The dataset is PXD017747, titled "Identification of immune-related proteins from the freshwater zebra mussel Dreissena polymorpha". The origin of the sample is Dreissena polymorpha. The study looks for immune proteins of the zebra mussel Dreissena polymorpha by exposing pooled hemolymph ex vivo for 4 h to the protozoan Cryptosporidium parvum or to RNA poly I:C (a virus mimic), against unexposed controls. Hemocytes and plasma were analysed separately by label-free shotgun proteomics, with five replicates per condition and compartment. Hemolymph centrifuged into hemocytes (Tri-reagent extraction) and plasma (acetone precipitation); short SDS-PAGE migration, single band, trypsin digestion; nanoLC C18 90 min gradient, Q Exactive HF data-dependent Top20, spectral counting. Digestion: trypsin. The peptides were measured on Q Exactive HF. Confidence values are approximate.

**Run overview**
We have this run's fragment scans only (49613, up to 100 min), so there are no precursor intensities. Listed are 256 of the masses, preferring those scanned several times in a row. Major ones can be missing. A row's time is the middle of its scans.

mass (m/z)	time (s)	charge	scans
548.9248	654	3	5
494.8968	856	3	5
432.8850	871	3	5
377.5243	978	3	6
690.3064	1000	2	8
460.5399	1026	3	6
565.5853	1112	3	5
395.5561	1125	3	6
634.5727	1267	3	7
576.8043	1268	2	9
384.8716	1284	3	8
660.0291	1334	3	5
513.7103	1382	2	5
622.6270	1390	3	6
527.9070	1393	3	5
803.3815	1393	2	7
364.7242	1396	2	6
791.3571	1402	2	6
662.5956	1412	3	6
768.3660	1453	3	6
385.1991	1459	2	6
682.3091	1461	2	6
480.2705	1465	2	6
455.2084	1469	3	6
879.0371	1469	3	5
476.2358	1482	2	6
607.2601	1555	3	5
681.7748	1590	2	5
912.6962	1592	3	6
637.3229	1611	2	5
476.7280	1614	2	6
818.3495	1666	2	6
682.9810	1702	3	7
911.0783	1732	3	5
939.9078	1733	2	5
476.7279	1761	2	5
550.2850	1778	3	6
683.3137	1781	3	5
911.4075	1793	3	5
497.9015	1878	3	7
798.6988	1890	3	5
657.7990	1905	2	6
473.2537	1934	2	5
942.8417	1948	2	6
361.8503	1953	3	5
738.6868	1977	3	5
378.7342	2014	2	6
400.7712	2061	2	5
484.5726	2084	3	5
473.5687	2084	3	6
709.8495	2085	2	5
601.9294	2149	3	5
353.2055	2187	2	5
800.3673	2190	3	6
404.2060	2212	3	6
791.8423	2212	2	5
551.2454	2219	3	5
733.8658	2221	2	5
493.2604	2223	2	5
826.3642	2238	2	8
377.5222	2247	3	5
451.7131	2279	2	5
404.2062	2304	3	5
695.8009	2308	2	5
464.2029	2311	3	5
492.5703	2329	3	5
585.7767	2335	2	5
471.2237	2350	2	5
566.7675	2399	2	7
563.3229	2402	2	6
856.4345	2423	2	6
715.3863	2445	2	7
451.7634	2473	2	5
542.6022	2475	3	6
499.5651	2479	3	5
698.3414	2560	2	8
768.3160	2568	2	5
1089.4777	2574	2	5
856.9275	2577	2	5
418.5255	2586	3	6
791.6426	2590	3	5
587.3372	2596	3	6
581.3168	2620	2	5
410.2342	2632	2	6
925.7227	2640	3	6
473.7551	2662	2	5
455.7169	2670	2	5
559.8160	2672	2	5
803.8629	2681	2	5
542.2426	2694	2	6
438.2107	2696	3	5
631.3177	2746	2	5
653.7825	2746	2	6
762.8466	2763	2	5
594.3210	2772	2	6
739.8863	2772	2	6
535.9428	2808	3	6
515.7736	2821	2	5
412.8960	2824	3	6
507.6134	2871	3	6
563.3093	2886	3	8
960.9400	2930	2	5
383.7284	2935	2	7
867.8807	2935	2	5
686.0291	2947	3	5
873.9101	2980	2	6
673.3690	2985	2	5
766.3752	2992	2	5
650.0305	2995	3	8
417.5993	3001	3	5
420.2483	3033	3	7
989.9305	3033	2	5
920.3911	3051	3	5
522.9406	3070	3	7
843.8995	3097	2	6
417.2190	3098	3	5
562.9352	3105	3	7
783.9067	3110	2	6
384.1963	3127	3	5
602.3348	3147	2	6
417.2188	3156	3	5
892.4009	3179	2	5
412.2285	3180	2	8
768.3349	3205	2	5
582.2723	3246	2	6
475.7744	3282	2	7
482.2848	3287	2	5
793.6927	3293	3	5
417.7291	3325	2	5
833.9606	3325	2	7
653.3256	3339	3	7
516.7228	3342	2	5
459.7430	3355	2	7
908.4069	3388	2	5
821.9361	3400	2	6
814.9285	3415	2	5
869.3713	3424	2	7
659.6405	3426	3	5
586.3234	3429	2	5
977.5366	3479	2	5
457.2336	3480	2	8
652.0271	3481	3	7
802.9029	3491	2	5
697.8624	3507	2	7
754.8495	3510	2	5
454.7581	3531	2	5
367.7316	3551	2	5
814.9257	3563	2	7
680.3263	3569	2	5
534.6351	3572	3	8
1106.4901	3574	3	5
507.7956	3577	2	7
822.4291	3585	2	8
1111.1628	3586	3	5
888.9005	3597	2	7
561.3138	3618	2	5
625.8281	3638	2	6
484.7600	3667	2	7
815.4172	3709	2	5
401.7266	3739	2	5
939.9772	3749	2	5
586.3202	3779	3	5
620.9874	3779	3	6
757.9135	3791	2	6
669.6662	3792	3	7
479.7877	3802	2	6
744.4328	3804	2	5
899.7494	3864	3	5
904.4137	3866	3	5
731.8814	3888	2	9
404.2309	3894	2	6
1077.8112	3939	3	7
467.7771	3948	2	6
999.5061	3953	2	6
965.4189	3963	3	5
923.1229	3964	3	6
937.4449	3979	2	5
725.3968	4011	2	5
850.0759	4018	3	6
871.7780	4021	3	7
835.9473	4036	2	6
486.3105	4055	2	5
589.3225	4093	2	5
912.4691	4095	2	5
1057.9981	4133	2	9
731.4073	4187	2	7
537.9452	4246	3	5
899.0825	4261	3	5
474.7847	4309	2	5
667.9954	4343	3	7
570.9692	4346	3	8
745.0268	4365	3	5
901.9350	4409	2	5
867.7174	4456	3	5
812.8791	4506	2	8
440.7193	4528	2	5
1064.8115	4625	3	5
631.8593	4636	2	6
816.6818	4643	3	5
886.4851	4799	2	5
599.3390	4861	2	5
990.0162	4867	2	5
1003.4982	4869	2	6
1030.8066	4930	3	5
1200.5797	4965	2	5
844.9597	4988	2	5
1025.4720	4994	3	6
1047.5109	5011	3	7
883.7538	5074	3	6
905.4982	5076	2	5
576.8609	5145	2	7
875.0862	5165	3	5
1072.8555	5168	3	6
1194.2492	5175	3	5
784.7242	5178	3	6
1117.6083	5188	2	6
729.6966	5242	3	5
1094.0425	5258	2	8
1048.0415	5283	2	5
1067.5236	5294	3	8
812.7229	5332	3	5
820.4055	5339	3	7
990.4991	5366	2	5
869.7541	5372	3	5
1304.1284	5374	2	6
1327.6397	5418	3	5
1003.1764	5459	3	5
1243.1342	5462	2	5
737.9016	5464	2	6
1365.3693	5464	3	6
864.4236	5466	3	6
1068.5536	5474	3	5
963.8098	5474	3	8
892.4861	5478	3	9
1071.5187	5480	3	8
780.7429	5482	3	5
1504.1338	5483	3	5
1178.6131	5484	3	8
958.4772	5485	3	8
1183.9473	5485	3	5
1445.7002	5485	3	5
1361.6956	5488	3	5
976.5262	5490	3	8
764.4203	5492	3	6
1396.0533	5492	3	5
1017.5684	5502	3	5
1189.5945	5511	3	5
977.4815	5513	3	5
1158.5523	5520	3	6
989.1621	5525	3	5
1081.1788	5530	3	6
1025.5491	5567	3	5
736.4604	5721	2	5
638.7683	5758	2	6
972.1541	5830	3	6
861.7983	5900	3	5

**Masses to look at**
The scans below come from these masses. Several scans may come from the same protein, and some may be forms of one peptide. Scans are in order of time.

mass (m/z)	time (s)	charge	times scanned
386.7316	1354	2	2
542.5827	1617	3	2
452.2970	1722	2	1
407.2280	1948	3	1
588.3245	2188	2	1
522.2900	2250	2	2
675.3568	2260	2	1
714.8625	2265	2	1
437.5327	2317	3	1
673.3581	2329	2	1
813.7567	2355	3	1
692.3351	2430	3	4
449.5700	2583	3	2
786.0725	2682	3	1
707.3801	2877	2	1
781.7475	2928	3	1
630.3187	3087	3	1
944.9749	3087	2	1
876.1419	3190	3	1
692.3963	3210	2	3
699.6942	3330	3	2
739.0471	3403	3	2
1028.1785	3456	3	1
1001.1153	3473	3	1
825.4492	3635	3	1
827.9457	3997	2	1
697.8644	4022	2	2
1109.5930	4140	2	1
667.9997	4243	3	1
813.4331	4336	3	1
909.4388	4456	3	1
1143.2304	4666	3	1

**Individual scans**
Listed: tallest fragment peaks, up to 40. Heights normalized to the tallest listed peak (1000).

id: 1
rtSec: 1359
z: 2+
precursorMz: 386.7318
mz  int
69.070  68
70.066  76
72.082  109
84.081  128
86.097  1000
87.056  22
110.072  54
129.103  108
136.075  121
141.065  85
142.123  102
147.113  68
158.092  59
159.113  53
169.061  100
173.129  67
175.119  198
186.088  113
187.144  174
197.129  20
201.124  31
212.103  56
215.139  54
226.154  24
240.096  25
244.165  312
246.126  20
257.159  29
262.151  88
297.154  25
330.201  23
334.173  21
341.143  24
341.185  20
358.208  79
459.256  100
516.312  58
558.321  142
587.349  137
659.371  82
Interpreted peaks: 70.066 is imm(P); 72.082 is imm(V); 84.081 is imm(K-NH3); 86.097 is imm(L/I); 87.056 is imm(N); 129.103 is y1-H2O; 147.113 is y1; 173.129 is int. TV-CO; 187.144 is a2; 197.129 is b2-H2O; 201.124 is int. TV; 212.103 is int. NP; 215.139 is b2; 226.154 is y2-H2O; 244.165 is y2; 341.185 is y3-NH3; 358.208 is y3; 459.256 is y4; 558.321 is y5; 659.371 is y6
Likeliest peptide: ITVTNPK (confidence 0.99)
Protein: Uncharacterized protein (DPMN_118122, A0A9D4JN80)

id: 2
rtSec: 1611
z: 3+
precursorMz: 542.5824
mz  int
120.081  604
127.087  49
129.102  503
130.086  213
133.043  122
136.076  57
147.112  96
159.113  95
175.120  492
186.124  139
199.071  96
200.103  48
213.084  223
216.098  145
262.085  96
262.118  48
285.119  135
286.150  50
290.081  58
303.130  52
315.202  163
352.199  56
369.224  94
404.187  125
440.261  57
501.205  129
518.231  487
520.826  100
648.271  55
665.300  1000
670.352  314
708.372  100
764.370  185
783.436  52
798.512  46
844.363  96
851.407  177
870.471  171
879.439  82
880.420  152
Interpreted peaks: 120.081 is imm(F); 133.043 is imm(C(cam)); 175.120 is y1; 186.124 is b2; 200.103 is int. QA; 262.085 is int. TC(cam); 262.118 is int. FN; 290.081 is int. C(cam)E; 404.187 is y3; 501.205 is y4-NH3; 518.231 is y4; 648.271 is y5-NH3; 665.300 is y5; 764.370 is y6; 844.363 is b8-H2O; 851.407 is y7
Likeliest peptide: GKQATC(cam)ESVFNNDR (confidence 0.99)
Protein: Uncharacterized protein (DPMN_118122, A0A9D4JN80)
Another precursor seems to contribute: TNSIETAPPR (2+), giving 216.098 is b2; 303.130 is b3; 369.224 is y3; 440.261 is y4; 670.352 is y6; 783.436 is y7; 870.471 is y8

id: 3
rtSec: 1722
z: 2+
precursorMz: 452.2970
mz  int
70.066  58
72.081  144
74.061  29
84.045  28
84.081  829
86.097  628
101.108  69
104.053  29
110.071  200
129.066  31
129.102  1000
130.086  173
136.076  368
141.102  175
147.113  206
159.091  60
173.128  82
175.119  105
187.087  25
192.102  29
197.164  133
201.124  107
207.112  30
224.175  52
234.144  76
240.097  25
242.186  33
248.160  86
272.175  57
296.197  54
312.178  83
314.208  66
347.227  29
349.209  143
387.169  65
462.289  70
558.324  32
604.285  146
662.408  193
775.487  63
Interpreted peaks: 74.061 is imm(T); 84.081 is imm(K-NH3); 86.097 is imm(L/I); 101.108 is a1; 129.102 is y1-H2O; 130.086 is y1-NH3; 147.113 is y1; 224.175 is b2-H2O; 242.186 is b2; 248.160 is y2; 296.197 is int. ISI-H2O; 314.208 is int. ISI; 349.209 is y3; 462.289 is y4; 662.408 is y6; 775.487 is y7
Likeliest peptide: KISIITTK (confidence 0.99)
Protein: Uncharacterized protein (DPMN_118122, A0A9D4JN80)

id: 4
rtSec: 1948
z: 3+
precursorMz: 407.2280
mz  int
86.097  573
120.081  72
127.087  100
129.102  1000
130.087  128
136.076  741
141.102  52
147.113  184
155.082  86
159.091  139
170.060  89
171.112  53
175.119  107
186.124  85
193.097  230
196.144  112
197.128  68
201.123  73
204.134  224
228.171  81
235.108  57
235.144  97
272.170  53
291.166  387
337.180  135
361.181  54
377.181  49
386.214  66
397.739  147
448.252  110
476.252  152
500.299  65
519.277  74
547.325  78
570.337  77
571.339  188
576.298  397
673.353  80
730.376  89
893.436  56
Interpreted peaks: 86.097 is imm(L/I); 127.087 is int. GP-CO; 129.102 is y1-H2O; 130.087 is y1-NH3; 136.076 is imm(Y); 147.113 is y1; 155.082 is int. GP; 171.112 is int. GL; 186.124 is y2-H2O; 204.134 is y2; 228.171 is b2; 291.166 is y3; 337.180 is y7^2+; 448.252 is int. KVYG; 519.277 is y5; 547.325 is b5; 576.298 is y6; 673.353 is y7; 730.376 is y8; 893.436 is y9
Likeliest peptide: VKVYGPGLDSGK (confidence 0.99)
Protein: Uncharacterized protein (DPMN_118122, A0A9D4JN80)

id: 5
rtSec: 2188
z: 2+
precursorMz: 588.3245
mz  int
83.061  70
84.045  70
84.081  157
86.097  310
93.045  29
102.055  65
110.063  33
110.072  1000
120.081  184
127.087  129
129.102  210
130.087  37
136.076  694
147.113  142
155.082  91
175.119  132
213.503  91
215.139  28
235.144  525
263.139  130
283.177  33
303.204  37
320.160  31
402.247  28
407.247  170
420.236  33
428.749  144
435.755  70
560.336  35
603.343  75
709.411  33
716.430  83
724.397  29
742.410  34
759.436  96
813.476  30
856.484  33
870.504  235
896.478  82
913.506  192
Interpreted peaks: 84.045 is imm(E-H2O); 84.081 is imm(K-NH3); 102.055 is imm(E); 127.087 is int. GP-CO; 129.102 is y1-H2O; 130.087 is y1-NH3; 136.076 is imm(Y); 147.113 is y1; 155.082 is int. GP; 235.144 is a2; 263.139 is b2; 303.204 is y3; 320.160 is b3; 420.236 is y8-NH3^2+; 428.749 is y8^2+; 603.343 is y5; 742.410 is y7-NH3; 759.436 is y7; 856.484 is y8; 896.478 is y9-NH3; 913.506 is y9
Likeliest peptide: VYGPGVEK(carb)GVK (confidence 0.90)
Protein: Uncharacterized protein (DPMN_118122, A0A9D4JN80)

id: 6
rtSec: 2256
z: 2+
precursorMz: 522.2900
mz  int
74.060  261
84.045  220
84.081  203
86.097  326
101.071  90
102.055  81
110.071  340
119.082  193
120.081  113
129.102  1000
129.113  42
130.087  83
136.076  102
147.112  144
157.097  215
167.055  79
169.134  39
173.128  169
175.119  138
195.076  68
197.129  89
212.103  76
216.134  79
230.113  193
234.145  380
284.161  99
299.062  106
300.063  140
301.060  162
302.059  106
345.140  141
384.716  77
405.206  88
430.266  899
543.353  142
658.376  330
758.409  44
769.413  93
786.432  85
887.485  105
Interpreted peaks: 74.060 is imm(T); 84.045 is imm(Q-NH3); 84.081 is imm(K-NH3); 86.097 is imm(L/I); 101.071 is imm(Q); 129.102 is a2; 130.087 is y1-NH3; 147.112 is y1; 157.097 is b2; 169.134 is int. PV-CO; 197.129 is int. PV; 212.103 is int. TQ-H2O; 216.134 is y2-H2O; 230.113 is int. TQ; 234.145 is y2; 284.161 is int. PVS; 345.140 is int. TQD; 384.716 is y7-H2O^2+; 430.266 is y4; 543.353 is y5; 658.376 is y6; 769.413 is y7-NH3; 786.432 is y7; 887.485 is y8
Likeliest peptide: GVTQDIPVSK (confidence 0.99)
Protein: Uncharacterized protein (DPMN_118122, A0A9D4JN80)

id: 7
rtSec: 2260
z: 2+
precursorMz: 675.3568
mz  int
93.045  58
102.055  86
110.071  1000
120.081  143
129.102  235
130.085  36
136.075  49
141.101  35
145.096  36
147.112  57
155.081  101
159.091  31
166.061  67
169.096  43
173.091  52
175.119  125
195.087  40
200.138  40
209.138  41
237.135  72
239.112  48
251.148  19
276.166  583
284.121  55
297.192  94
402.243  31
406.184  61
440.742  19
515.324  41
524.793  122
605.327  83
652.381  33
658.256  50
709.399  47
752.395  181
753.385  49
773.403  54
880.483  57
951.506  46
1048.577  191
Interpreted peaks: 102.055 is imm(E); 120.081 is imm(F); 141.101 is int. PA-CO; 145.096 is a2; 155.081 is b2-H2O; 169.096 is int. PA; 173.091 is b2; 175.119 is y1; 200.138 is int. AK; 276.166 is y2; 284.121 is b3-H2O; 297.192 is int. PAK; 440.742 is y7^2+; 524.793 is y9^2+; 605.327 is y5; 752.395 is y6; 880.483 is y7; 1048.577 is y9
Likeliest peptide: ATEPAKFTIDTR (confidence 0.99)
Protein: Uncharacterized protein (DPMN_118122, A0A9D4JN80)

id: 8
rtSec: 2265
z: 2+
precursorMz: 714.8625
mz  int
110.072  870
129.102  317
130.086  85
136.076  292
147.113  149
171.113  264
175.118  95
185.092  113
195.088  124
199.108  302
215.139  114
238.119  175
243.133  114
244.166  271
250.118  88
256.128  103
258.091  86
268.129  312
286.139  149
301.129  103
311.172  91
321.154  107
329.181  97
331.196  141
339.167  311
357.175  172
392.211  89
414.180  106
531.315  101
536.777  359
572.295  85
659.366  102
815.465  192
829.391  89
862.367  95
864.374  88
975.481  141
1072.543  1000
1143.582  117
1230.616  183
Interpreted peaks: 129.102 is y1-H2O; 130.086 is y1-NH3; 147.113 is y1; 171.113 is a2; 185.092 is int. PS; 199.108 is b2; 238.119 is int. PSA-H2O; 244.166 is y2; 256.128 is int. PSA; 258.091 is int. PC(cam); 268.129 is b3-H2O; 286.139 is b3; 329.181 is a4; 331.196 is y3; 339.167 is b4-H2O; 357.175 is b4; 414.180 is int. PC(cam)GV; 531.315 is y5; 536.777 is y10^2+; 572.295 is y11^2+; 659.366 is y6; 815.465 is y8; 975.481 is y9; 1072.543 is y10; 1143.582 is y11; 1230.616 is y12
Likeliest peptide: TPSAPC(cam)GVQVTSPK (confidence 0.99)
Protein: Uncharacterized protein (DPMN_118122, A0A9D4JN80)

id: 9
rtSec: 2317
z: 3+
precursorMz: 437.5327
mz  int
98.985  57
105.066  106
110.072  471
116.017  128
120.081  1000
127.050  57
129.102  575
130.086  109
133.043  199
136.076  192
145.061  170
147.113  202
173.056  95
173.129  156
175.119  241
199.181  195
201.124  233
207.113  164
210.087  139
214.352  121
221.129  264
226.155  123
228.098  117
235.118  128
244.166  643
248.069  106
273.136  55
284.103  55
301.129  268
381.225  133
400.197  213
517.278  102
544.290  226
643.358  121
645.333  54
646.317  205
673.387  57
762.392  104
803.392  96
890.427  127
Interpreted peaks: 110.072 is imm(H); 120.081 is imm(F); 129.102 is y1-H2O; 130.086 is y1-NH3; 133.043 is imm(C(cam)); 136.076 is imm(Y); 145.061 is a2; 147.113 is y1; 173.056 is b2; 226.155 is y2-H2O; 235.118 is int. HP; 244.166 is y2; 248.069 is int. SC(cam); 273.136 is int. YH-CO; 301.129 is int. YH; 381.225 is y3; 400.197 is int. VYH; 544.290 is y4; 643.358 is y5; 803.392 is y6; 890.427 is y7
Likeliest peptide: DGTFSC(cam)VYHPK (confidence 0.99)
Protein: Uncharacterized protein (DPMN_118122, A0A9D4JN80)

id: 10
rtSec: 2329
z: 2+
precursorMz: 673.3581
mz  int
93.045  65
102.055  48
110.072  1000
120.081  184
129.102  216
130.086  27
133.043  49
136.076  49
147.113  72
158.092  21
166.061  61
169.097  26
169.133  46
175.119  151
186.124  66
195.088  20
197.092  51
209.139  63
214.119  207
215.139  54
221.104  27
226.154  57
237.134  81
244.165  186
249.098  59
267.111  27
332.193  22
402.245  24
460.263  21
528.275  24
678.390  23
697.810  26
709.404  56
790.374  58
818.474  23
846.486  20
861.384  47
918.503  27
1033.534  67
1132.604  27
Interpreted peaks: 102.055 is imm(E); 120.081 is imm(F); 129.102 is y1-H2O; 130.086 is y1-NH3; 147.113 is y1; 186.124 is a2; 197.092 is b2-NH3; 214.119 is b2; 226.154 is y2-H2O; 244.165 is y2; 918.503 is y8; 1033.534 is y9; 1132.604 is y10
Likeliest peptide: VNVDFNGKEVPK (confidence 0.90)
Protein: Uncharacterized protein (DPMN_118122, A0A9D4JN80)

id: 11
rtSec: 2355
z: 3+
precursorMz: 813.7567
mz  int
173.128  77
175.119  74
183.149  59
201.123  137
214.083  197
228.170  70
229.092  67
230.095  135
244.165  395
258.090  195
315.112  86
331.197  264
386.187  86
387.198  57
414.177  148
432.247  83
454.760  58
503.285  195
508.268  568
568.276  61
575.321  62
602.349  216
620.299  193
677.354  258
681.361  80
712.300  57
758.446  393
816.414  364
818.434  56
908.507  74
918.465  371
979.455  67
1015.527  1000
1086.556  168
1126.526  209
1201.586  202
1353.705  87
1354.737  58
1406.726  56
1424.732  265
Interpreted peaks: 173.128 is int. VT-CO; 201.123 is int. VT; 228.170 is b2; 230.095 is int. PC(cam)-CO; 244.165 is y2; 258.090 is int. PC(cam); 315.112 is int. PC(cam)G; 331.197 is y3; 414.177 is int. PC(cam)GV; 432.247 is y4; 454.760 is b8^2+; 503.285 is y5; 508.268 is y10^2+; 575.321 is b11-H2O^2+; 602.349 is y6; 677.354 is b13^2+; 758.446 is y8; 908.507 is b8; 918.465 is y9; 1015.527 is y10; 1086.556 is y11; 1201.586 is y12; 1353.705 is b13; 1406.726 is b14-H2O; 1424.732 is b14
Likeliest peptide: KVTVLTHETGTADAPC(cam)GVVATSPK (confidence 0.99)
Protein: Uncharacterized protein (DPMN_118122, A0A9D4JN80)

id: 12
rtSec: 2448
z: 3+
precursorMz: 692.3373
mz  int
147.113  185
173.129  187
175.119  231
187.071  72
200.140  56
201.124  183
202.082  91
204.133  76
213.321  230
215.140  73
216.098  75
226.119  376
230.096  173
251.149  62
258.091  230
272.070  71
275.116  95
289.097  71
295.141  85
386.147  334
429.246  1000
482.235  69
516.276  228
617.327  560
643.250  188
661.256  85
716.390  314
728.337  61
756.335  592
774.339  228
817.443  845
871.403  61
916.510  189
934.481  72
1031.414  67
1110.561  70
Interpreted peaks: 147.113 is y1; 173.129 is int. VT-CO; 187.071 is int. AD; 200.140 is int. KA; 201.124 is int. VT; 204.133 is y2; 226.119 is int. PQ; 230.096 is int. PC(cam)-CO; 258.091 is int. PC(cam); 272.070 is b2-H2O; 289.097 is int. C(cam)Q; 386.147 is int. PC(cam)Q; 429.246 is y4; 516.276 is y5; 617.327 is y6; 643.250 is b6-H2O; 661.256 is b6; 716.390 is y7; 756.335 is b7-H2O; 774.339 is b7; 817.443 is y8; 871.403 is b8; 916.510 is y9; 1031.414 is b9
Likeliest peptide: EC(cam)GKADLPC(cam)QVTVTSPQGK (confidence 0.99)
Protein: Uncharacterized protein (DPMN_118122, A0A9D4JN80)

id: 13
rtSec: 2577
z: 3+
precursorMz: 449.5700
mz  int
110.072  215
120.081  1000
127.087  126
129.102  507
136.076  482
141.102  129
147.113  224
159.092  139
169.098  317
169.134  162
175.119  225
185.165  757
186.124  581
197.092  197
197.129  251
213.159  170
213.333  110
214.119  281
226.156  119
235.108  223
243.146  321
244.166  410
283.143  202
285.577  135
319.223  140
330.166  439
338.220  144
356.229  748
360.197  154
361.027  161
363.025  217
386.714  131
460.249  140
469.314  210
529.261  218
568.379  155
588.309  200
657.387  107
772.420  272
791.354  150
Relative to scan 10, the neutral mass is about 0.99 Da heavier. Recurring here: scan 10's b2, y1 and y2.
Interpreted peaks: 120.081 is imm(F); 129.102 is y1-H2O; 147.113 is y1; 186.124 is a2; 197.092 is b2-NH3; 214.119 is b2; 226.156 is y2-H2O; 244.166 is y2; 386.714 is y7^2+; 460.249 is y8^2+; 657.387 is y6; 772.420 is y7
Likeliest peptide: VNVDFN(deam)GKEVPK (confidence 0.99)
Protein: Uncharacterized protein (DPMN_118122, A0A9D4JN80)

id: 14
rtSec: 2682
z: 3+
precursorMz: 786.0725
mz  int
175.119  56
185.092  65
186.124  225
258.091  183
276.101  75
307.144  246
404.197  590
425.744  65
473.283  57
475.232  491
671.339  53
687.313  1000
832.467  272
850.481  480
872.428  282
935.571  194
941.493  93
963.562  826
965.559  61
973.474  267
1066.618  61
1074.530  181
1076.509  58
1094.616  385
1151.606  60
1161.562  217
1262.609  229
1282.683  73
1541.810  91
Interpreted peaks: 186.124 is int. GK; 258.091 is int. PC(cam); 307.144 is y2; 404.197 is y3; 425.744 is b8^2+; 473.283 is b9-H2O^2+; 475.232 is y4; 687.313 is y6; 832.467 is b8-H2O; 850.481 is b8; 872.428 is y8; 935.571 is a9; 941.493 is b18^2+; 963.562 is b9; 973.474 is y9; 1074.530 is y10; 1094.616 is b10; 1161.562 is y11; 1262.609 is y12; 1282.683 is b12; 1541.810 is b15
Likeliest peptide: VGEPRPITIMTSTTGKPDAPC(cam)K (confidence 0.99)
Protein: Uncharacterized protein (DPMN_118122, A0A9D4JN80)

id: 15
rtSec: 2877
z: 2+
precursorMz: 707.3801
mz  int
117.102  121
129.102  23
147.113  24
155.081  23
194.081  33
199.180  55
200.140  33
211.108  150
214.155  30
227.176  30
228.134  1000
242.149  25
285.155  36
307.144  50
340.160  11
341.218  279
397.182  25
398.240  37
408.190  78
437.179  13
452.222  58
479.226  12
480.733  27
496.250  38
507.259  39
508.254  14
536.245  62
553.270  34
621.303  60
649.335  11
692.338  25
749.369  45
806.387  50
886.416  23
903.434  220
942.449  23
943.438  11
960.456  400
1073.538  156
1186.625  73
Interpreted peaks: 129.102 is y1-H2O; 147.113 is y1; 155.081 is int. GP; 199.180 is int. II-CO; 200.140 is a2; 211.108 is b2-NH3; 214.155 is int. QI-CO; 227.176 is int. II; 228.134 is b2; 242.149 is int. QI; 285.155 is int. ANV; 307.144 is y2; 341.218 is b3; 397.182 is int. PGGAN; 408.190 is y3; 452.222 is y9^2+; 480.733 is y10^2+; 496.250 is int. PGGANV; 507.259 is y4; 621.303 is y5; 649.335 is y13-NH3^2+; 692.338 is y6; 749.369 is y7; 806.387 is y8; 886.416 is y9-NH3; 903.434 is y9; 942.449 is y10-H2O; 943.438 is y10-NH3; 960.456 is y10; 1073.538 is y11; 1186.625 is y12
Likeliest peptide: VQIIGPGGANVTC(cam)K (confidence 0.99)
Protein: Uncharacterized protein (DPMN_118122, A0A9D4JN80)

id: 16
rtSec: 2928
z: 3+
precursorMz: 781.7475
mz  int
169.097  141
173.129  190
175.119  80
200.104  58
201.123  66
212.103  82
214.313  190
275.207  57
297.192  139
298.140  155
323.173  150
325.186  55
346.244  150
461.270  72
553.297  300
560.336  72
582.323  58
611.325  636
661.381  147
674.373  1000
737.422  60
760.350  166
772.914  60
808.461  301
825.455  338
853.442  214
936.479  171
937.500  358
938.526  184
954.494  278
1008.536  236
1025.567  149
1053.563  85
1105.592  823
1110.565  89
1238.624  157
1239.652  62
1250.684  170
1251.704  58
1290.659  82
Interpreted peaks: 169.097 is int. PA; 173.129 is int. VT-CO; 201.123 is int. VT; 212.103 is b3; 275.207 is y2; 297.192 is a4; 298.140 is int. PAE; 325.186 is b4; 346.244 is y3; 461.270 is y4; 553.297 is y10^2+; 560.336 is y5; 582.323 is b6; 661.381 is y6; 808.461 is y7; 853.442 is b9; 936.479 is b10-H2O; 937.500 is y8; 954.494 is b10; 1008.536 is y9; 1025.567 is a11; 1053.563 is b11; 1105.592 is y10; 1110.565 is b12; 1238.624 is b13; 1290.659 is y12
Likeliest peptide: GPGLEKDGVTVGQPAEFTVDAKK (confidence 0.99)
Protein: Uncharacterized protein (DPMN_118122, A0A9D4JN80)

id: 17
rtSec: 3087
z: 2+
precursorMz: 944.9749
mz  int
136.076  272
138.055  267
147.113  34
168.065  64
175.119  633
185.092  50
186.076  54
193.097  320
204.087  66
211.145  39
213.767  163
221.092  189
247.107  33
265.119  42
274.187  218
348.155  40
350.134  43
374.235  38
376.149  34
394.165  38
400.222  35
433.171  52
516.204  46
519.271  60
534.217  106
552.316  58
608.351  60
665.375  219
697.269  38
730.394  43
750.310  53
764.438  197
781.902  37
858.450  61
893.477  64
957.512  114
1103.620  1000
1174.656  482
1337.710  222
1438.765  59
Interpreted peaks: 136.076 is imm(Y); 147.113 is y1; 193.097 is a2; 211.145 is int. PL; 221.092 is b2; 247.107 is int. TY-H2O; 265.119 is int. TY; 350.134 is b3; 374.235 is y3; 433.171 is b4-H2O; 534.217 is b5-H2O; 552.316 is y10^2+; 608.351 is y5; 665.375 is y6; 764.438 is y7; 893.477 is y8; 1103.620 is y10; 1174.656 is y11; 1337.710 is y12; 1438.765 is y13
Likeliest peptide: GYETTYAPLEVGPHQVK (confidence 0.99)
Protein: Uncharacterized protein (DPMN_118122, A0A9D4JN80)

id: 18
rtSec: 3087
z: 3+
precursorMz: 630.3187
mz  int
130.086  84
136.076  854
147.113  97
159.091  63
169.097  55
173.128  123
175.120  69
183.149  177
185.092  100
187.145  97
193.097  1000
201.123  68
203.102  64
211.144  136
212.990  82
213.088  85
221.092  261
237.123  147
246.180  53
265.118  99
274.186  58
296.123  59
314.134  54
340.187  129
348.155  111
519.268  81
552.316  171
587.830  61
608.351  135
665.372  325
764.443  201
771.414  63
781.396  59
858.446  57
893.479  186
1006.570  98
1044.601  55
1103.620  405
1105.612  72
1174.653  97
Same neutral mass as scan 17, in a different charge state and at about the same time. Shared peaks include scan 17's y1, y5, y6, y7, y8, y10, y10^2+ and y11.
Interpreted peaks: 130.086 is y1-NH3; 136.076 is imm(Y); 147.113 is y1; 169.097 is int. AP; 183.149 is int. PL-CO; 185.092 is int. TT-H2O; 193.097 is a2; 203.102 is int. TT; 211.144 is int. PL; 221.092 is b2; 237.123 is int. TY-CO; 246.180 is y2; 265.118 is int. TY; 340.187 is int. PLE; 552.316 is y10^2+; 587.830 is y11^2+; 608.351 is y5; 665.372 is y6; 764.443 is y7; 893.479 is y8; 1006.570 is y9; 1103.620 is y10; 1174.653 is y11
Likeliest peptide: GYETTYAPLEVGPHQVK (confidence 0.99)
Protein: Uncharacterized protein (DPMN_118122, A0A9D4JN80)

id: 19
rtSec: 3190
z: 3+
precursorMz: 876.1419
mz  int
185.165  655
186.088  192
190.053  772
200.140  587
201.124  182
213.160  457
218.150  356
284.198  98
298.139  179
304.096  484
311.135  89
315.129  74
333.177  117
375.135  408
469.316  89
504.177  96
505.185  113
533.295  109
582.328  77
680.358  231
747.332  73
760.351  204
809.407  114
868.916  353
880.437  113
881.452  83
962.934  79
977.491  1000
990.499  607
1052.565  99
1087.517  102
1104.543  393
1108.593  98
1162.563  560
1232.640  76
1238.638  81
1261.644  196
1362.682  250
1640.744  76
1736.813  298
Interpreted peaks: 185.165 is a2; 186.088 is int. GQ; 200.140 is y2-H2O; 201.124 is y2-NH3; 213.160 is b2; 218.150 is y2; 284.198 is b3; 298.139 is int. PAE; 333.177 is y3; 469.316 is b5; 533.295 is y5; 680.358 is y6; 809.407 is y7; 880.437 is y8; 881.452 is y17^2+; 977.491 is y9; 1162.563 is y11; 1261.644 is y12; 1362.682 is y13
Likeliest peptide: VIAKGPGLEKDGVTVGQPAEFTVDAK (confidence 0.99)
Protein: Uncharacterized protein (DPMN_118122, A0A9D4JN80)

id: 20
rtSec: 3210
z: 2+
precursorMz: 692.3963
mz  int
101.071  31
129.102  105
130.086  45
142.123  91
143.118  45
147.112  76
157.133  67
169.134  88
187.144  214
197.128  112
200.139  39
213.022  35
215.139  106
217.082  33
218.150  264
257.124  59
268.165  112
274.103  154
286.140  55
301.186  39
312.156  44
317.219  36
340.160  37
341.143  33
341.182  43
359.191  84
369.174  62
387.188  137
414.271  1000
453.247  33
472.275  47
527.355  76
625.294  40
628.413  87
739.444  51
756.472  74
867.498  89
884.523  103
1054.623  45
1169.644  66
Interpreted peaks: 101.071 is imm(Q); 129.102 is y1-H2O; 130.086 is y1-NH3; 147.112 is y1; 187.144 is a2; 197.128 is b2-H2O; 200.139 is y2-H2O; 215.139 is b2; 217.082 is int. TD; 218.150 is y2; 257.124 is int. QQ; 268.165 is int. PVA; 274.103 is int. TDG; 286.140 is int. DGL; 312.156 is b3-H2O; 317.219 is y3; 359.191 is a4; 369.174 is b4-H2O; 387.188 is b4; 414.271 is y4; 527.355 is y5; 867.498 is y8-NH3; 884.523 is y8; 1054.623 is y10; 1169.644 is y11
Likeliest peptide: ITDGLQQTIPVAK (confidence 0.99)
Protein: Uncharacterized protein (DPMN_118122, A0A9D4JN80)

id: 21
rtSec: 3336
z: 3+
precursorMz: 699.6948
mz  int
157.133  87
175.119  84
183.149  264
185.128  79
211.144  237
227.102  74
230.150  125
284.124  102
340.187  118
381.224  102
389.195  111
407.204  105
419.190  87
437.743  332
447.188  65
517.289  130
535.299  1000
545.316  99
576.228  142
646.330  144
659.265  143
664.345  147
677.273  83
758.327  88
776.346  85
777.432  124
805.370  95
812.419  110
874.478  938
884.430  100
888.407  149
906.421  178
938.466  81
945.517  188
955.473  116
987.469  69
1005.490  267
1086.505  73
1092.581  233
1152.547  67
Interpreted peaks: 183.149 is int. PL-CO; 211.144 is int. PL; 227.102 is int. PE; 230.150 is b2; 284.124 is int. PEG; 340.187 is int. PLE; 381.224 is y3; 389.195 is int. PGPH; 437.743 is y8^2+; 447.188 is int. PEGY; 535.299 is y5; 576.228 is int. PEGYE; 646.330 is y6-H2O; 664.345 is y6; 677.273 is int. PEGYET; 777.432 is y7; 805.370 is b7; 812.419 is y15-H2O^2+; 874.478 is y8; 888.407 is b8-H2O; 906.421 is b8; 945.517 is y9; 987.469 is b9-H2O; 1005.490 is b9; 1092.581 is y10; 1152.547 is b10
Likeliest peptide: TKPEGYETVFAPLEPGPHK (confidence 0.99)
Protein: Uncharacterized protein (DPMN_118122, A0A9D4JN80)

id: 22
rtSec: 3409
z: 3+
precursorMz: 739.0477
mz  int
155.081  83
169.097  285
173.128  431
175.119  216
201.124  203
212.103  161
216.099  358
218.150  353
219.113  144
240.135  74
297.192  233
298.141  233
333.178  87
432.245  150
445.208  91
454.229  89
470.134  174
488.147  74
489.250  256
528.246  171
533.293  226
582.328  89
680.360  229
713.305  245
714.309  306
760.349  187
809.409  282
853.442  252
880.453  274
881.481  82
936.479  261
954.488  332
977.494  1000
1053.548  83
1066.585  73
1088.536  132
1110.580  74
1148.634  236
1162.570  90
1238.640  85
Compared with scan 16, this peptide measures about 128.10 Da lighter. The peaks in common include scan 16's b3, b6, b9, b10, b11, b12 and b13. Shifted by that mass: scan 16's y3 to 218.150 (y2 here), y4 to 333.178 (y3 here), y5 to 432.245 (y4 here), y6 to 533.293 (y5 here), y7 to 680.360 (y6 here).
Interpreted peaks: 155.081 is b2; 169.097 is int. PA; 201.124 is y2-NH3; 212.103 is b3; 218.150 is y2; 298.141 is int. PAE; 333.178 is y3; 432.245 is y4; 445.208 is int. PAEF; 454.229 is b5; 489.250 is y9^2+; 533.293 is y5; 582.328 is b6; 680.360 is y6; 809.409 is y7; 853.442 is b9; 936.479 is b10-H2O; 954.488 is b10; 977.494 is y9; 1053.548 is b11; 1088.536 is y10-NH3; 1110.580 is b12; 1162.570 is y11; 1238.640 is b13
Likeliest peptide: GPGLEKDGVTVGQPAEFTVDAK (confidence 0.99)
Protein: Uncharacterized protein (DPMN_118122, A0A9D4JN80)

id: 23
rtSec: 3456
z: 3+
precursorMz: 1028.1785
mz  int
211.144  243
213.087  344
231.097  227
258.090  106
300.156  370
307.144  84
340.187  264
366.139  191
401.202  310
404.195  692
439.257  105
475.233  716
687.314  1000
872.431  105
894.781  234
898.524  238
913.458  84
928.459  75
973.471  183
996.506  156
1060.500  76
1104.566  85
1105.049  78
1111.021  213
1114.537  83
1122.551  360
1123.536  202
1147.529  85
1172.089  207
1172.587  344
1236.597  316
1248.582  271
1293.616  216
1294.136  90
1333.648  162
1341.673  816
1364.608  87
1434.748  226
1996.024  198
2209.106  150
Interpreted peaks: 211.144 is int. PI; 213.087 is int. PD; 231.097 is int. ET; 258.090 is int. PC(cam); 300.156 is b3; 307.144 is y2; 340.187 is int. PIE; 401.202 is b4; 404.195 is y3; 439.257 is int. PIEV; 475.233 is y4; 687.314 is y6; 872.431 is y8; 973.471 is y9; 1060.500 is y10; 1122.551 is y21^2+; 1147.529 is y11; 1172.089 is y22^2+; 1172.587 is y22^2+ M+1; 1236.597 is y23^2+; 1248.582 is y12; 1341.673 is y25^2+
Likeliest peptide: GLETPIEVGENRPITIDTSSTGKPDAPC(cam)K (confidence 0.99)
Protein: Uncharacterized protein (DPMN_118122, A0A9D4JN80)

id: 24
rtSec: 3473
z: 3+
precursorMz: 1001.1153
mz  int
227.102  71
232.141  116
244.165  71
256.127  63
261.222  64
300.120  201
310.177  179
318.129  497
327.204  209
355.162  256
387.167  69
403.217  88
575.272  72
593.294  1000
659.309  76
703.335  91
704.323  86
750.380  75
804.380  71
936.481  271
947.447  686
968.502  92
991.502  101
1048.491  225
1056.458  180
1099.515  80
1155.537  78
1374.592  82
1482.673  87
Interpreted peaks: 227.102 is int. PE; 300.120 is b3-H2O; 310.177 is y2; 318.129 is b3; 327.204 is int. PTK; 355.162 is int. PEQ; 593.294 is y5; 703.335 is y6-H2O; 704.323 is y6-NH3; 947.447 is y8; 968.502 is b9; 1048.491 is y9
Likeliest peptide: TTDLPTKPNPDGYEC(cam)DFTPEQPGEYK with an M+2 precursor (confidence 0.60)
Protein: Uncharacterized protein (DPMN_118122, A0A9D4JN80), if the peptide is right

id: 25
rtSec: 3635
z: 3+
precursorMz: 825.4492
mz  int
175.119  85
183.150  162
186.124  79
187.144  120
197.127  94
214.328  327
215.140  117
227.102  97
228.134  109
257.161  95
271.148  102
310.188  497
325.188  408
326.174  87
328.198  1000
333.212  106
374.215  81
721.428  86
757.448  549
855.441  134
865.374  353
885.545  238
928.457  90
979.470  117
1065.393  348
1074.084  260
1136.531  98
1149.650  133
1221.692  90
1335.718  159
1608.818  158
Interpreted peaks: 186.124 is int. GK; 187.144 is int. IT-CO; 197.127 is int. PV; 215.140 is int. IT; 228.134 is int. LN; 257.161 is b3; 310.188 is b4-H2O; 325.188 is int. PLN; 328.198 is b4; 333.212 is y3; 757.448 is y7; 855.441 is y15^2+; 885.545 is y8; 1074.084 is y19^2+; 1149.650 is y10; 1335.718 is y12; 1608.818 is y14
Likeliest peptide: AGKAPLNITC(cam)IDATYKPVEVSVK (confidence 0.90)
Protein: Uncharacterized protein (DPMN_118122, A0A9D4JN80)

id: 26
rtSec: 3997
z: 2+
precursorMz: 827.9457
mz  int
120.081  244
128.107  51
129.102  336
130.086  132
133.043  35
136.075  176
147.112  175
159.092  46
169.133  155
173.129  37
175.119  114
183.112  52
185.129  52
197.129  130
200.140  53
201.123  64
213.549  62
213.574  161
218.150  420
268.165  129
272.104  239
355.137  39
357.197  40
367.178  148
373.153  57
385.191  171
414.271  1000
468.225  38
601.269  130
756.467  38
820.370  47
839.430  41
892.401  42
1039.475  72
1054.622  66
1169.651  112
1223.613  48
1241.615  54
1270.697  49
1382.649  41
Relative to scan 20, this peptide measures about 271.10 Da heavier. The peaks in common include that scan's y1, y2, y4, y10 and y11.
Interpreted peaks: 129.102 is y1-H2O; 130.086 is y1-NH3; 147.112 is y1; 169.133 is int. PV-CO; 197.129 is int. PV; 200.140 is y2-H2O; 201.123 is y2-NH3; 218.150 is y2; 268.165 is int. PVA; 272.104 is b2; 357.197 is a3; 367.178 is b3-H2O; 385.191 is b3; 414.271 is y4; 468.225 is b4-H2O; 601.269 is b5; 756.467 is y7; 1054.622 is y10; 1169.651 is y11; 1223.613 is b11-H2O; 1241.615 is b11; 1270.697 is y12
Likeliest peptide: C(pyrocam)KITDGLQQTIPVAK (confidence 0.75)
Protein: Uncharacterized protein (DPMN_118122, A0A9D4JN80), if the peptide is right

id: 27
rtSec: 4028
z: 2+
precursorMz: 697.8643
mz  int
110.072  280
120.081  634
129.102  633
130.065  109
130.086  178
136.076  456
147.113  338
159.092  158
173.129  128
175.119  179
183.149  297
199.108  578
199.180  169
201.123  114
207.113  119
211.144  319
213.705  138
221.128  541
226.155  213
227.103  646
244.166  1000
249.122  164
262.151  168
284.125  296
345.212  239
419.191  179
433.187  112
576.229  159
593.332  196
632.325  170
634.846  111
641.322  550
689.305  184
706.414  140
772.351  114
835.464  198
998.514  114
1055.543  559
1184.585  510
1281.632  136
Interpreted peaks: 120.081 is imm(F); 129.102 is y1-H2O; 130.086 is y1-NH3; 136.076 is imm(Y); 147.113 is y1; 183.149 is a2; 199.108 is int. TP; 211.144 is b2; 221.128 is int. TF-CO; 226.155 is y2-H2O; 227.103 is int. PE; 244.166 is y2; 249.122 is int. TF; 284.125 is int. PEG; 345.212 is y3; 576.229 is int. PEGYE; 593.332 is y5; 632.325 is y11-H2O^2+; 641.322 is y11^2+; 706.414 is y6; 835.464 is y7; 998.514 is y8; 1055.543 is y9; 1184.585 is y10; 1281.632 is y11
Likeliest peptide: IPEGYELTFTPK (confidence 0.99)
Protein: Uncharacterized protein (DPMN_118122, A0A9D4JN80)

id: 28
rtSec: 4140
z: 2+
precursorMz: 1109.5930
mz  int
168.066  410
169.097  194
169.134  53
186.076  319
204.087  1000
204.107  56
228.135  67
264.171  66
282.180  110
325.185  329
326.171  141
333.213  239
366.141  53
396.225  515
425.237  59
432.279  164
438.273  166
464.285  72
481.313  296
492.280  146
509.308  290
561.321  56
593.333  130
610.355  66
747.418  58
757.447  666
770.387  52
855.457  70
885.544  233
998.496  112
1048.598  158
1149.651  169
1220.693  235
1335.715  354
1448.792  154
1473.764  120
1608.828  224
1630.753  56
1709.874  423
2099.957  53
Against scan 25, the neutral mass is about 256.15 Da lighter. The peaks in common include scan 25's y3, y7, y8, y10, y12 and y14.
Interpreted peaks: 169.097 is b2; 228.135 is int. LN; 264.171 is b3-H2O; 282.180 is b3; 325.185 is int. PLN; 326.171 is int. PVE; 333.213 is y3; 396.225 is b4; 425.237 is int. PVEV; 432.279 is y4; 438.273 is int. PLNI; 481.313 is a5; 492.280 is b5-NH3; 509.308 is b5; 561.321 is y5; 593.333 is b6-NH3; 610.355 is b6; 757.447 is y7; 770.387 is b7; 885.544 is y8; 998.496 is b9; 1048.598 is y9; 1149.651 is y10; 1220.693 is y11; 1335.715 is y12; 1448.792 is y13; 1608.828 is y14; 1709.874 is y15
Likeliest peptide: APLNITC(cam)IDATYKPVEVSVK (confidence 0.99)
Protein: Uncharacterized protein (DPMN_118122, A0A9D4JN80)

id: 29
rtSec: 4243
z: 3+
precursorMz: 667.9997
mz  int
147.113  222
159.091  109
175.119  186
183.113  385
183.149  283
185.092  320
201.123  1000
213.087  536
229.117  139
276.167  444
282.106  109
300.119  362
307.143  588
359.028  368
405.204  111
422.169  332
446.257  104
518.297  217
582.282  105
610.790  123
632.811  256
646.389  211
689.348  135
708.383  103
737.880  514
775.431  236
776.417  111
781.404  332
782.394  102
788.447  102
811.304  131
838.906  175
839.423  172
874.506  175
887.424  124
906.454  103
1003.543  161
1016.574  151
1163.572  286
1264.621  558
Interpreted peaks: 175.119 is y1; 185.092 is int. SP; 201.123 is a2; 213.087 is int. PD; 229.117 is b2; 276.167 is y2; 282.106 is int. PDS-H2O; 300.119 is int. PDS; 405.204 is y3; 518.297 is y4; 582.282 is y9^2+; 632.811 is y10^2+; 646.389 is y5; 689.348 is y11^2+; 737.880 is y12^2+; 775.431 is y6; 781.404 is y13^2+; 838.906 is y14^2+; 839.423 is b8; 874.506 is y7; 887.424 is y15^2+; 1003.543 is y8; 1163.572 is y9; 1264.621 is y10
Likeliest peptide: EVPDSPITC(cam)EVEKLETR (confidence 0.99)
Protein: Uncharacterized protein (DPMN_118122, A0A9D4JN80)

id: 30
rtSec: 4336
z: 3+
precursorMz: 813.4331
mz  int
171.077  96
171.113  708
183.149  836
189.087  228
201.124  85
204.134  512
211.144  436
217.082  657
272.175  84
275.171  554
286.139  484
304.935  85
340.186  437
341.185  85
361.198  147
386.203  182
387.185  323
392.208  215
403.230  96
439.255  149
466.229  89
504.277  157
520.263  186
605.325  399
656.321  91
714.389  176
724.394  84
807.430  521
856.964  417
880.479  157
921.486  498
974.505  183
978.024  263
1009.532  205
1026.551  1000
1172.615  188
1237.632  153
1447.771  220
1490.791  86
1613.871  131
Interpreted peaks: 171.113 is b2; 183.149 is int. PI-CO; 189.087 is int. DT-CO; 204.134 is y2; 211.144 is int. PI; 217.082 is int. DT; 275.171 is y3; 286.139 is b3; 340.186 is int. PIE; 386.203 is y4-NH3; 387.185 is b4; 403.230 is y4; 439.255 is int. PIEV; 466.229 is b5-H2O; 504.277 is y5; 605.325 is y6; 714.389 is y13^2+; 807.430 is y15^2+; 856.964 is y16^2+; 921.486 is y17^2+; 978.024 is y18^2+; 1009.532 is b19-H2O^2+; 1026.551 is y19^2+; 1172.615 is y11
Likeliest peptide: GLDTPIEVGEVRPIEIDTTQAGK (confidence 0.99)
Protein: Uncharacterized protein (DPMN_118122, A0A9D4JN80)

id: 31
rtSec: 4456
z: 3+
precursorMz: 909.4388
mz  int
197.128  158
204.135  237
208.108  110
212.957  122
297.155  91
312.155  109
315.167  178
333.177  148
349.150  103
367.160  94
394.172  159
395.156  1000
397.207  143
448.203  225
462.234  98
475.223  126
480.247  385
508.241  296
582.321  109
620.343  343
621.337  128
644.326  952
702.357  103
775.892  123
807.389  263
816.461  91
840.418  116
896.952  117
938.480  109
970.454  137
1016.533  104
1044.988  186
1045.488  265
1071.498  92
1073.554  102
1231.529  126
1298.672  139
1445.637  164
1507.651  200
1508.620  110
Interpreted peaks: 197.128 is int. PV; 204.135 is y2; 208.108 is b2-H2O; 297.155 is b3; 312.155 is int. PVD; 315.167 is y3-H2O; 333.177 is y3; 394.172 is b4-H2O; 395.156 is b4-NH3; 397.207 is int. PADI; 448.203 is y4; 462.234 is int. EGKF; 508.241 is b5-NH3; 582.321 is int. PVAEGK; 620.343 is b6-H2O; 644.326 is y6; 807.389 is y7; 816.461 is b8-H2O; 970.454 is y8; 1016.533 is b10-H2O; 1044.988 is y18^2+; 1045.488 is y18^2+ M+1; 1071.498 is y9; 1073.554 is b11-H2O; 1231.529 is y10; 1507.651 is y12
Likeliest peptide: QPADIIPVAEGKFEC(cam)TYYPVDEGK (confidence 0.90)
Protein: Uncharacterized protein (DPMN_118122, A0A9D4JN80)

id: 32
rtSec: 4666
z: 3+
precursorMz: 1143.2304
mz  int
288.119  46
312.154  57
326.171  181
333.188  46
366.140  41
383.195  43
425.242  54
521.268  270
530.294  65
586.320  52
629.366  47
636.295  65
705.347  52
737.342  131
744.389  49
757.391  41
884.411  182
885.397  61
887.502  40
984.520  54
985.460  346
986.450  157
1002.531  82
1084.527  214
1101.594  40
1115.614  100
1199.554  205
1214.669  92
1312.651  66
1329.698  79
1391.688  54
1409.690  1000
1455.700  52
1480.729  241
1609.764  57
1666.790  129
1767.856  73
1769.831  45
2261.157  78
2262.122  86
Interpreted peaks: 288.119 is int. ETG; 312.154 is b3-H2O; 326.171 is int. PLD; 333.188 is y3; 383.195 is b4-H2O; 425.242 is int. PLDV; 521.268 is y5; 530.294 is int. PATFI; 586.320 is b6; 629.366 is int. PATFIV; 636.295 is y6; 705.347 is y13^2+; 737.342 is y7; 884.411 is y8; 984.520 is b10-H2O; 985.460 is y9; 1002.531 is b10; 1084.527 is y10; 1115.614 is b11; 1199.554 is y11; 1214.669 is b12; 1329.698 is b13; 1391.688 is y13-H2O; 1409.690 is y13; 1480.729 is y14; 1609.764 is y15; 1666.790 is y16; 1767.856 is y17
Likeliest peptide: EVTAGKPATFIVDTTETGEAPLDVTFTDSTGTR (confidence 0.99)
Protein: Uncharacterized protein (DPMN_118122, A0A9D4JN80)

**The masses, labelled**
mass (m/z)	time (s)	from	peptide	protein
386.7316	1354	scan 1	ITVTNPK	Uncharacterized protein (A0A9D4JN80)
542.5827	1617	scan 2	GKQATC(cam)ESVFNNDR	Uncharacterized protein (A0A9D4JN80)
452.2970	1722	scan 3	KISIITTK	Uncharacterized protein (A0A9D4JN80)
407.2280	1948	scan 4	VKVYGPGLDSGK	Uncharacterized protein (A0A9D4JN80)
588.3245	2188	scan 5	VYGPGVEK(carb)GVK	Uncharacterized protein (A0A9D4JN80)
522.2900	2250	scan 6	GVTQDIPVSK	Uncharacterized protein (A0A9D4JN80)
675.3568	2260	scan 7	ATEPAKFTIDTR	Uncharacterized protein (A0A9D4JN80)
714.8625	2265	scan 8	TPSAPC(cam)GVQVTSPK	Uncharacterized protein (A0A9D4JN80)
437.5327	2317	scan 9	DGTFSC(cam)VYHPK	Uncharacterized protein (A0A9D4JN80)
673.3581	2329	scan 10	VNVDFNGKEVPK	Uncharacterized protein (A0A9D4JN80)
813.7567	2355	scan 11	KVTVLTHETGTADAPC(cam)GVVATSPK	Uncharacterized protein (A0A9D4JN80)
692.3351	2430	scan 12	EC(cam)GKADLPC(cam)QVTVTSPQGK	Uncharacterized protein (A0A9D4JN80)
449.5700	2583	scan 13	VNVDFN(deam)GKEVPK	Uncharacterized protein (A0A9D4JN80)
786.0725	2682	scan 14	VGEPRPITIMTSTTGKPDAPC(cam)K	Uncharacterized protein (A0A9D4JN80)
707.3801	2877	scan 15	VQIIGPGGANVTC(cam)K	Uncharacterized protein (A0A9D4JN80)
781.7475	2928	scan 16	GPGLEKDGVTVGQPAEFTVDAKK	Uncharacterized protein (A0A9D4JN80)
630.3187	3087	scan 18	GYETTYAPLEVGPHQVK	Uncharacterized protein (A0A9D4JN80)
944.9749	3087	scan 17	GYETTYAPLEVGPHQVK	Uncharacterized protein (A0A9D4JN80)
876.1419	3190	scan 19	VIAKGPGLEKDGVTVGQPAEFTVDAK	Uncharacterized protein (A0A9D4JN80)
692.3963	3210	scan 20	ITDGLQQTIPVAK	Uncharacterized protein (A0A9D4JN80)
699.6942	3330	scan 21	TKPEGYETVFAPLEPGPHK	Uncharacterized protein (A0A9D4JN80)
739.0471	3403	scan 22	GPGLEKDGVTVGQPAEFTVDAK	Uncharacterized protein (A0A9D4JN80)
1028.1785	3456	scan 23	GLETPIEVGENRPITIDTSSTGKPDAPC(cam)K	Uncharacterized protein (A0A9D4JN80)
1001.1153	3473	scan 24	TTDLPTKPNPDGYEC(cam)DFTPEQPGEYK with an M+2 precursor (uncertain)	Uncharacterized protein (A0A9D4JN80), if the peptide is right
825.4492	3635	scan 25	AGKAPLNITC(cam)IDATYKPVEVSVK	Uncharacterized protein (A0A9D4JN80)
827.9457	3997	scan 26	C(pyrocam)KITDGLQQTIPVAK (uncertain)	Uncharacterized protein (A0A9D4JN80), if the peptide is right
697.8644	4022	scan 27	IPEGYELTFTPK	Uncharacterized protein (A0A9D4JN80)
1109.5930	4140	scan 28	APLNITC(cam)IDATYKPVEVSVK	Uncharacterized protein (A0A9D4JN80)
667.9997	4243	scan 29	EVPDSPITC(cam)EVEKLETR	Uncharacterized protein (A0A9D4JN80)
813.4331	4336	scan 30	GLDTPIEVGEVRPIEIDTTQAGK	Uncharacterized protein (A0A9D4JN80)
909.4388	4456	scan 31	QPADIIPVAEGKFEC(cam)TYYPVDEGK	Uncharacterized protein (A0A9D4JN80)
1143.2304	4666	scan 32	EVTAGKPATFIVDTTETGEAPLDVTFTDSTGTR	Uncharacterized protein (A0A9D4JN80)

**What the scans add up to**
- Scans 1, 2, 3, 4, 5, 6, 7, 8, 9, 10, 11, 12, 13, 14, 15, 16, 17, 18, 19, 20, 21, 22, 23, 25, 27, 28, 29, 30, 31 and 32: 28 peptides of Uncharacterized protein (DPMN_118122, A0A9D4JN80). These scans cover residues 98-111, 291-304, 450-499, 503-513, 549-559, 959-977, 1170-1215, 1264-1271, 1379-1385, 1422-1438, 1444-1466, 1493-1509, 1657-1670, 2015-2043, 2060-2078, 2212-2233, 2269-2280, 2392-2415, 2691-2747 and 2876-2888 of its 3838 residues. Scans 24 and 26 may belong here too.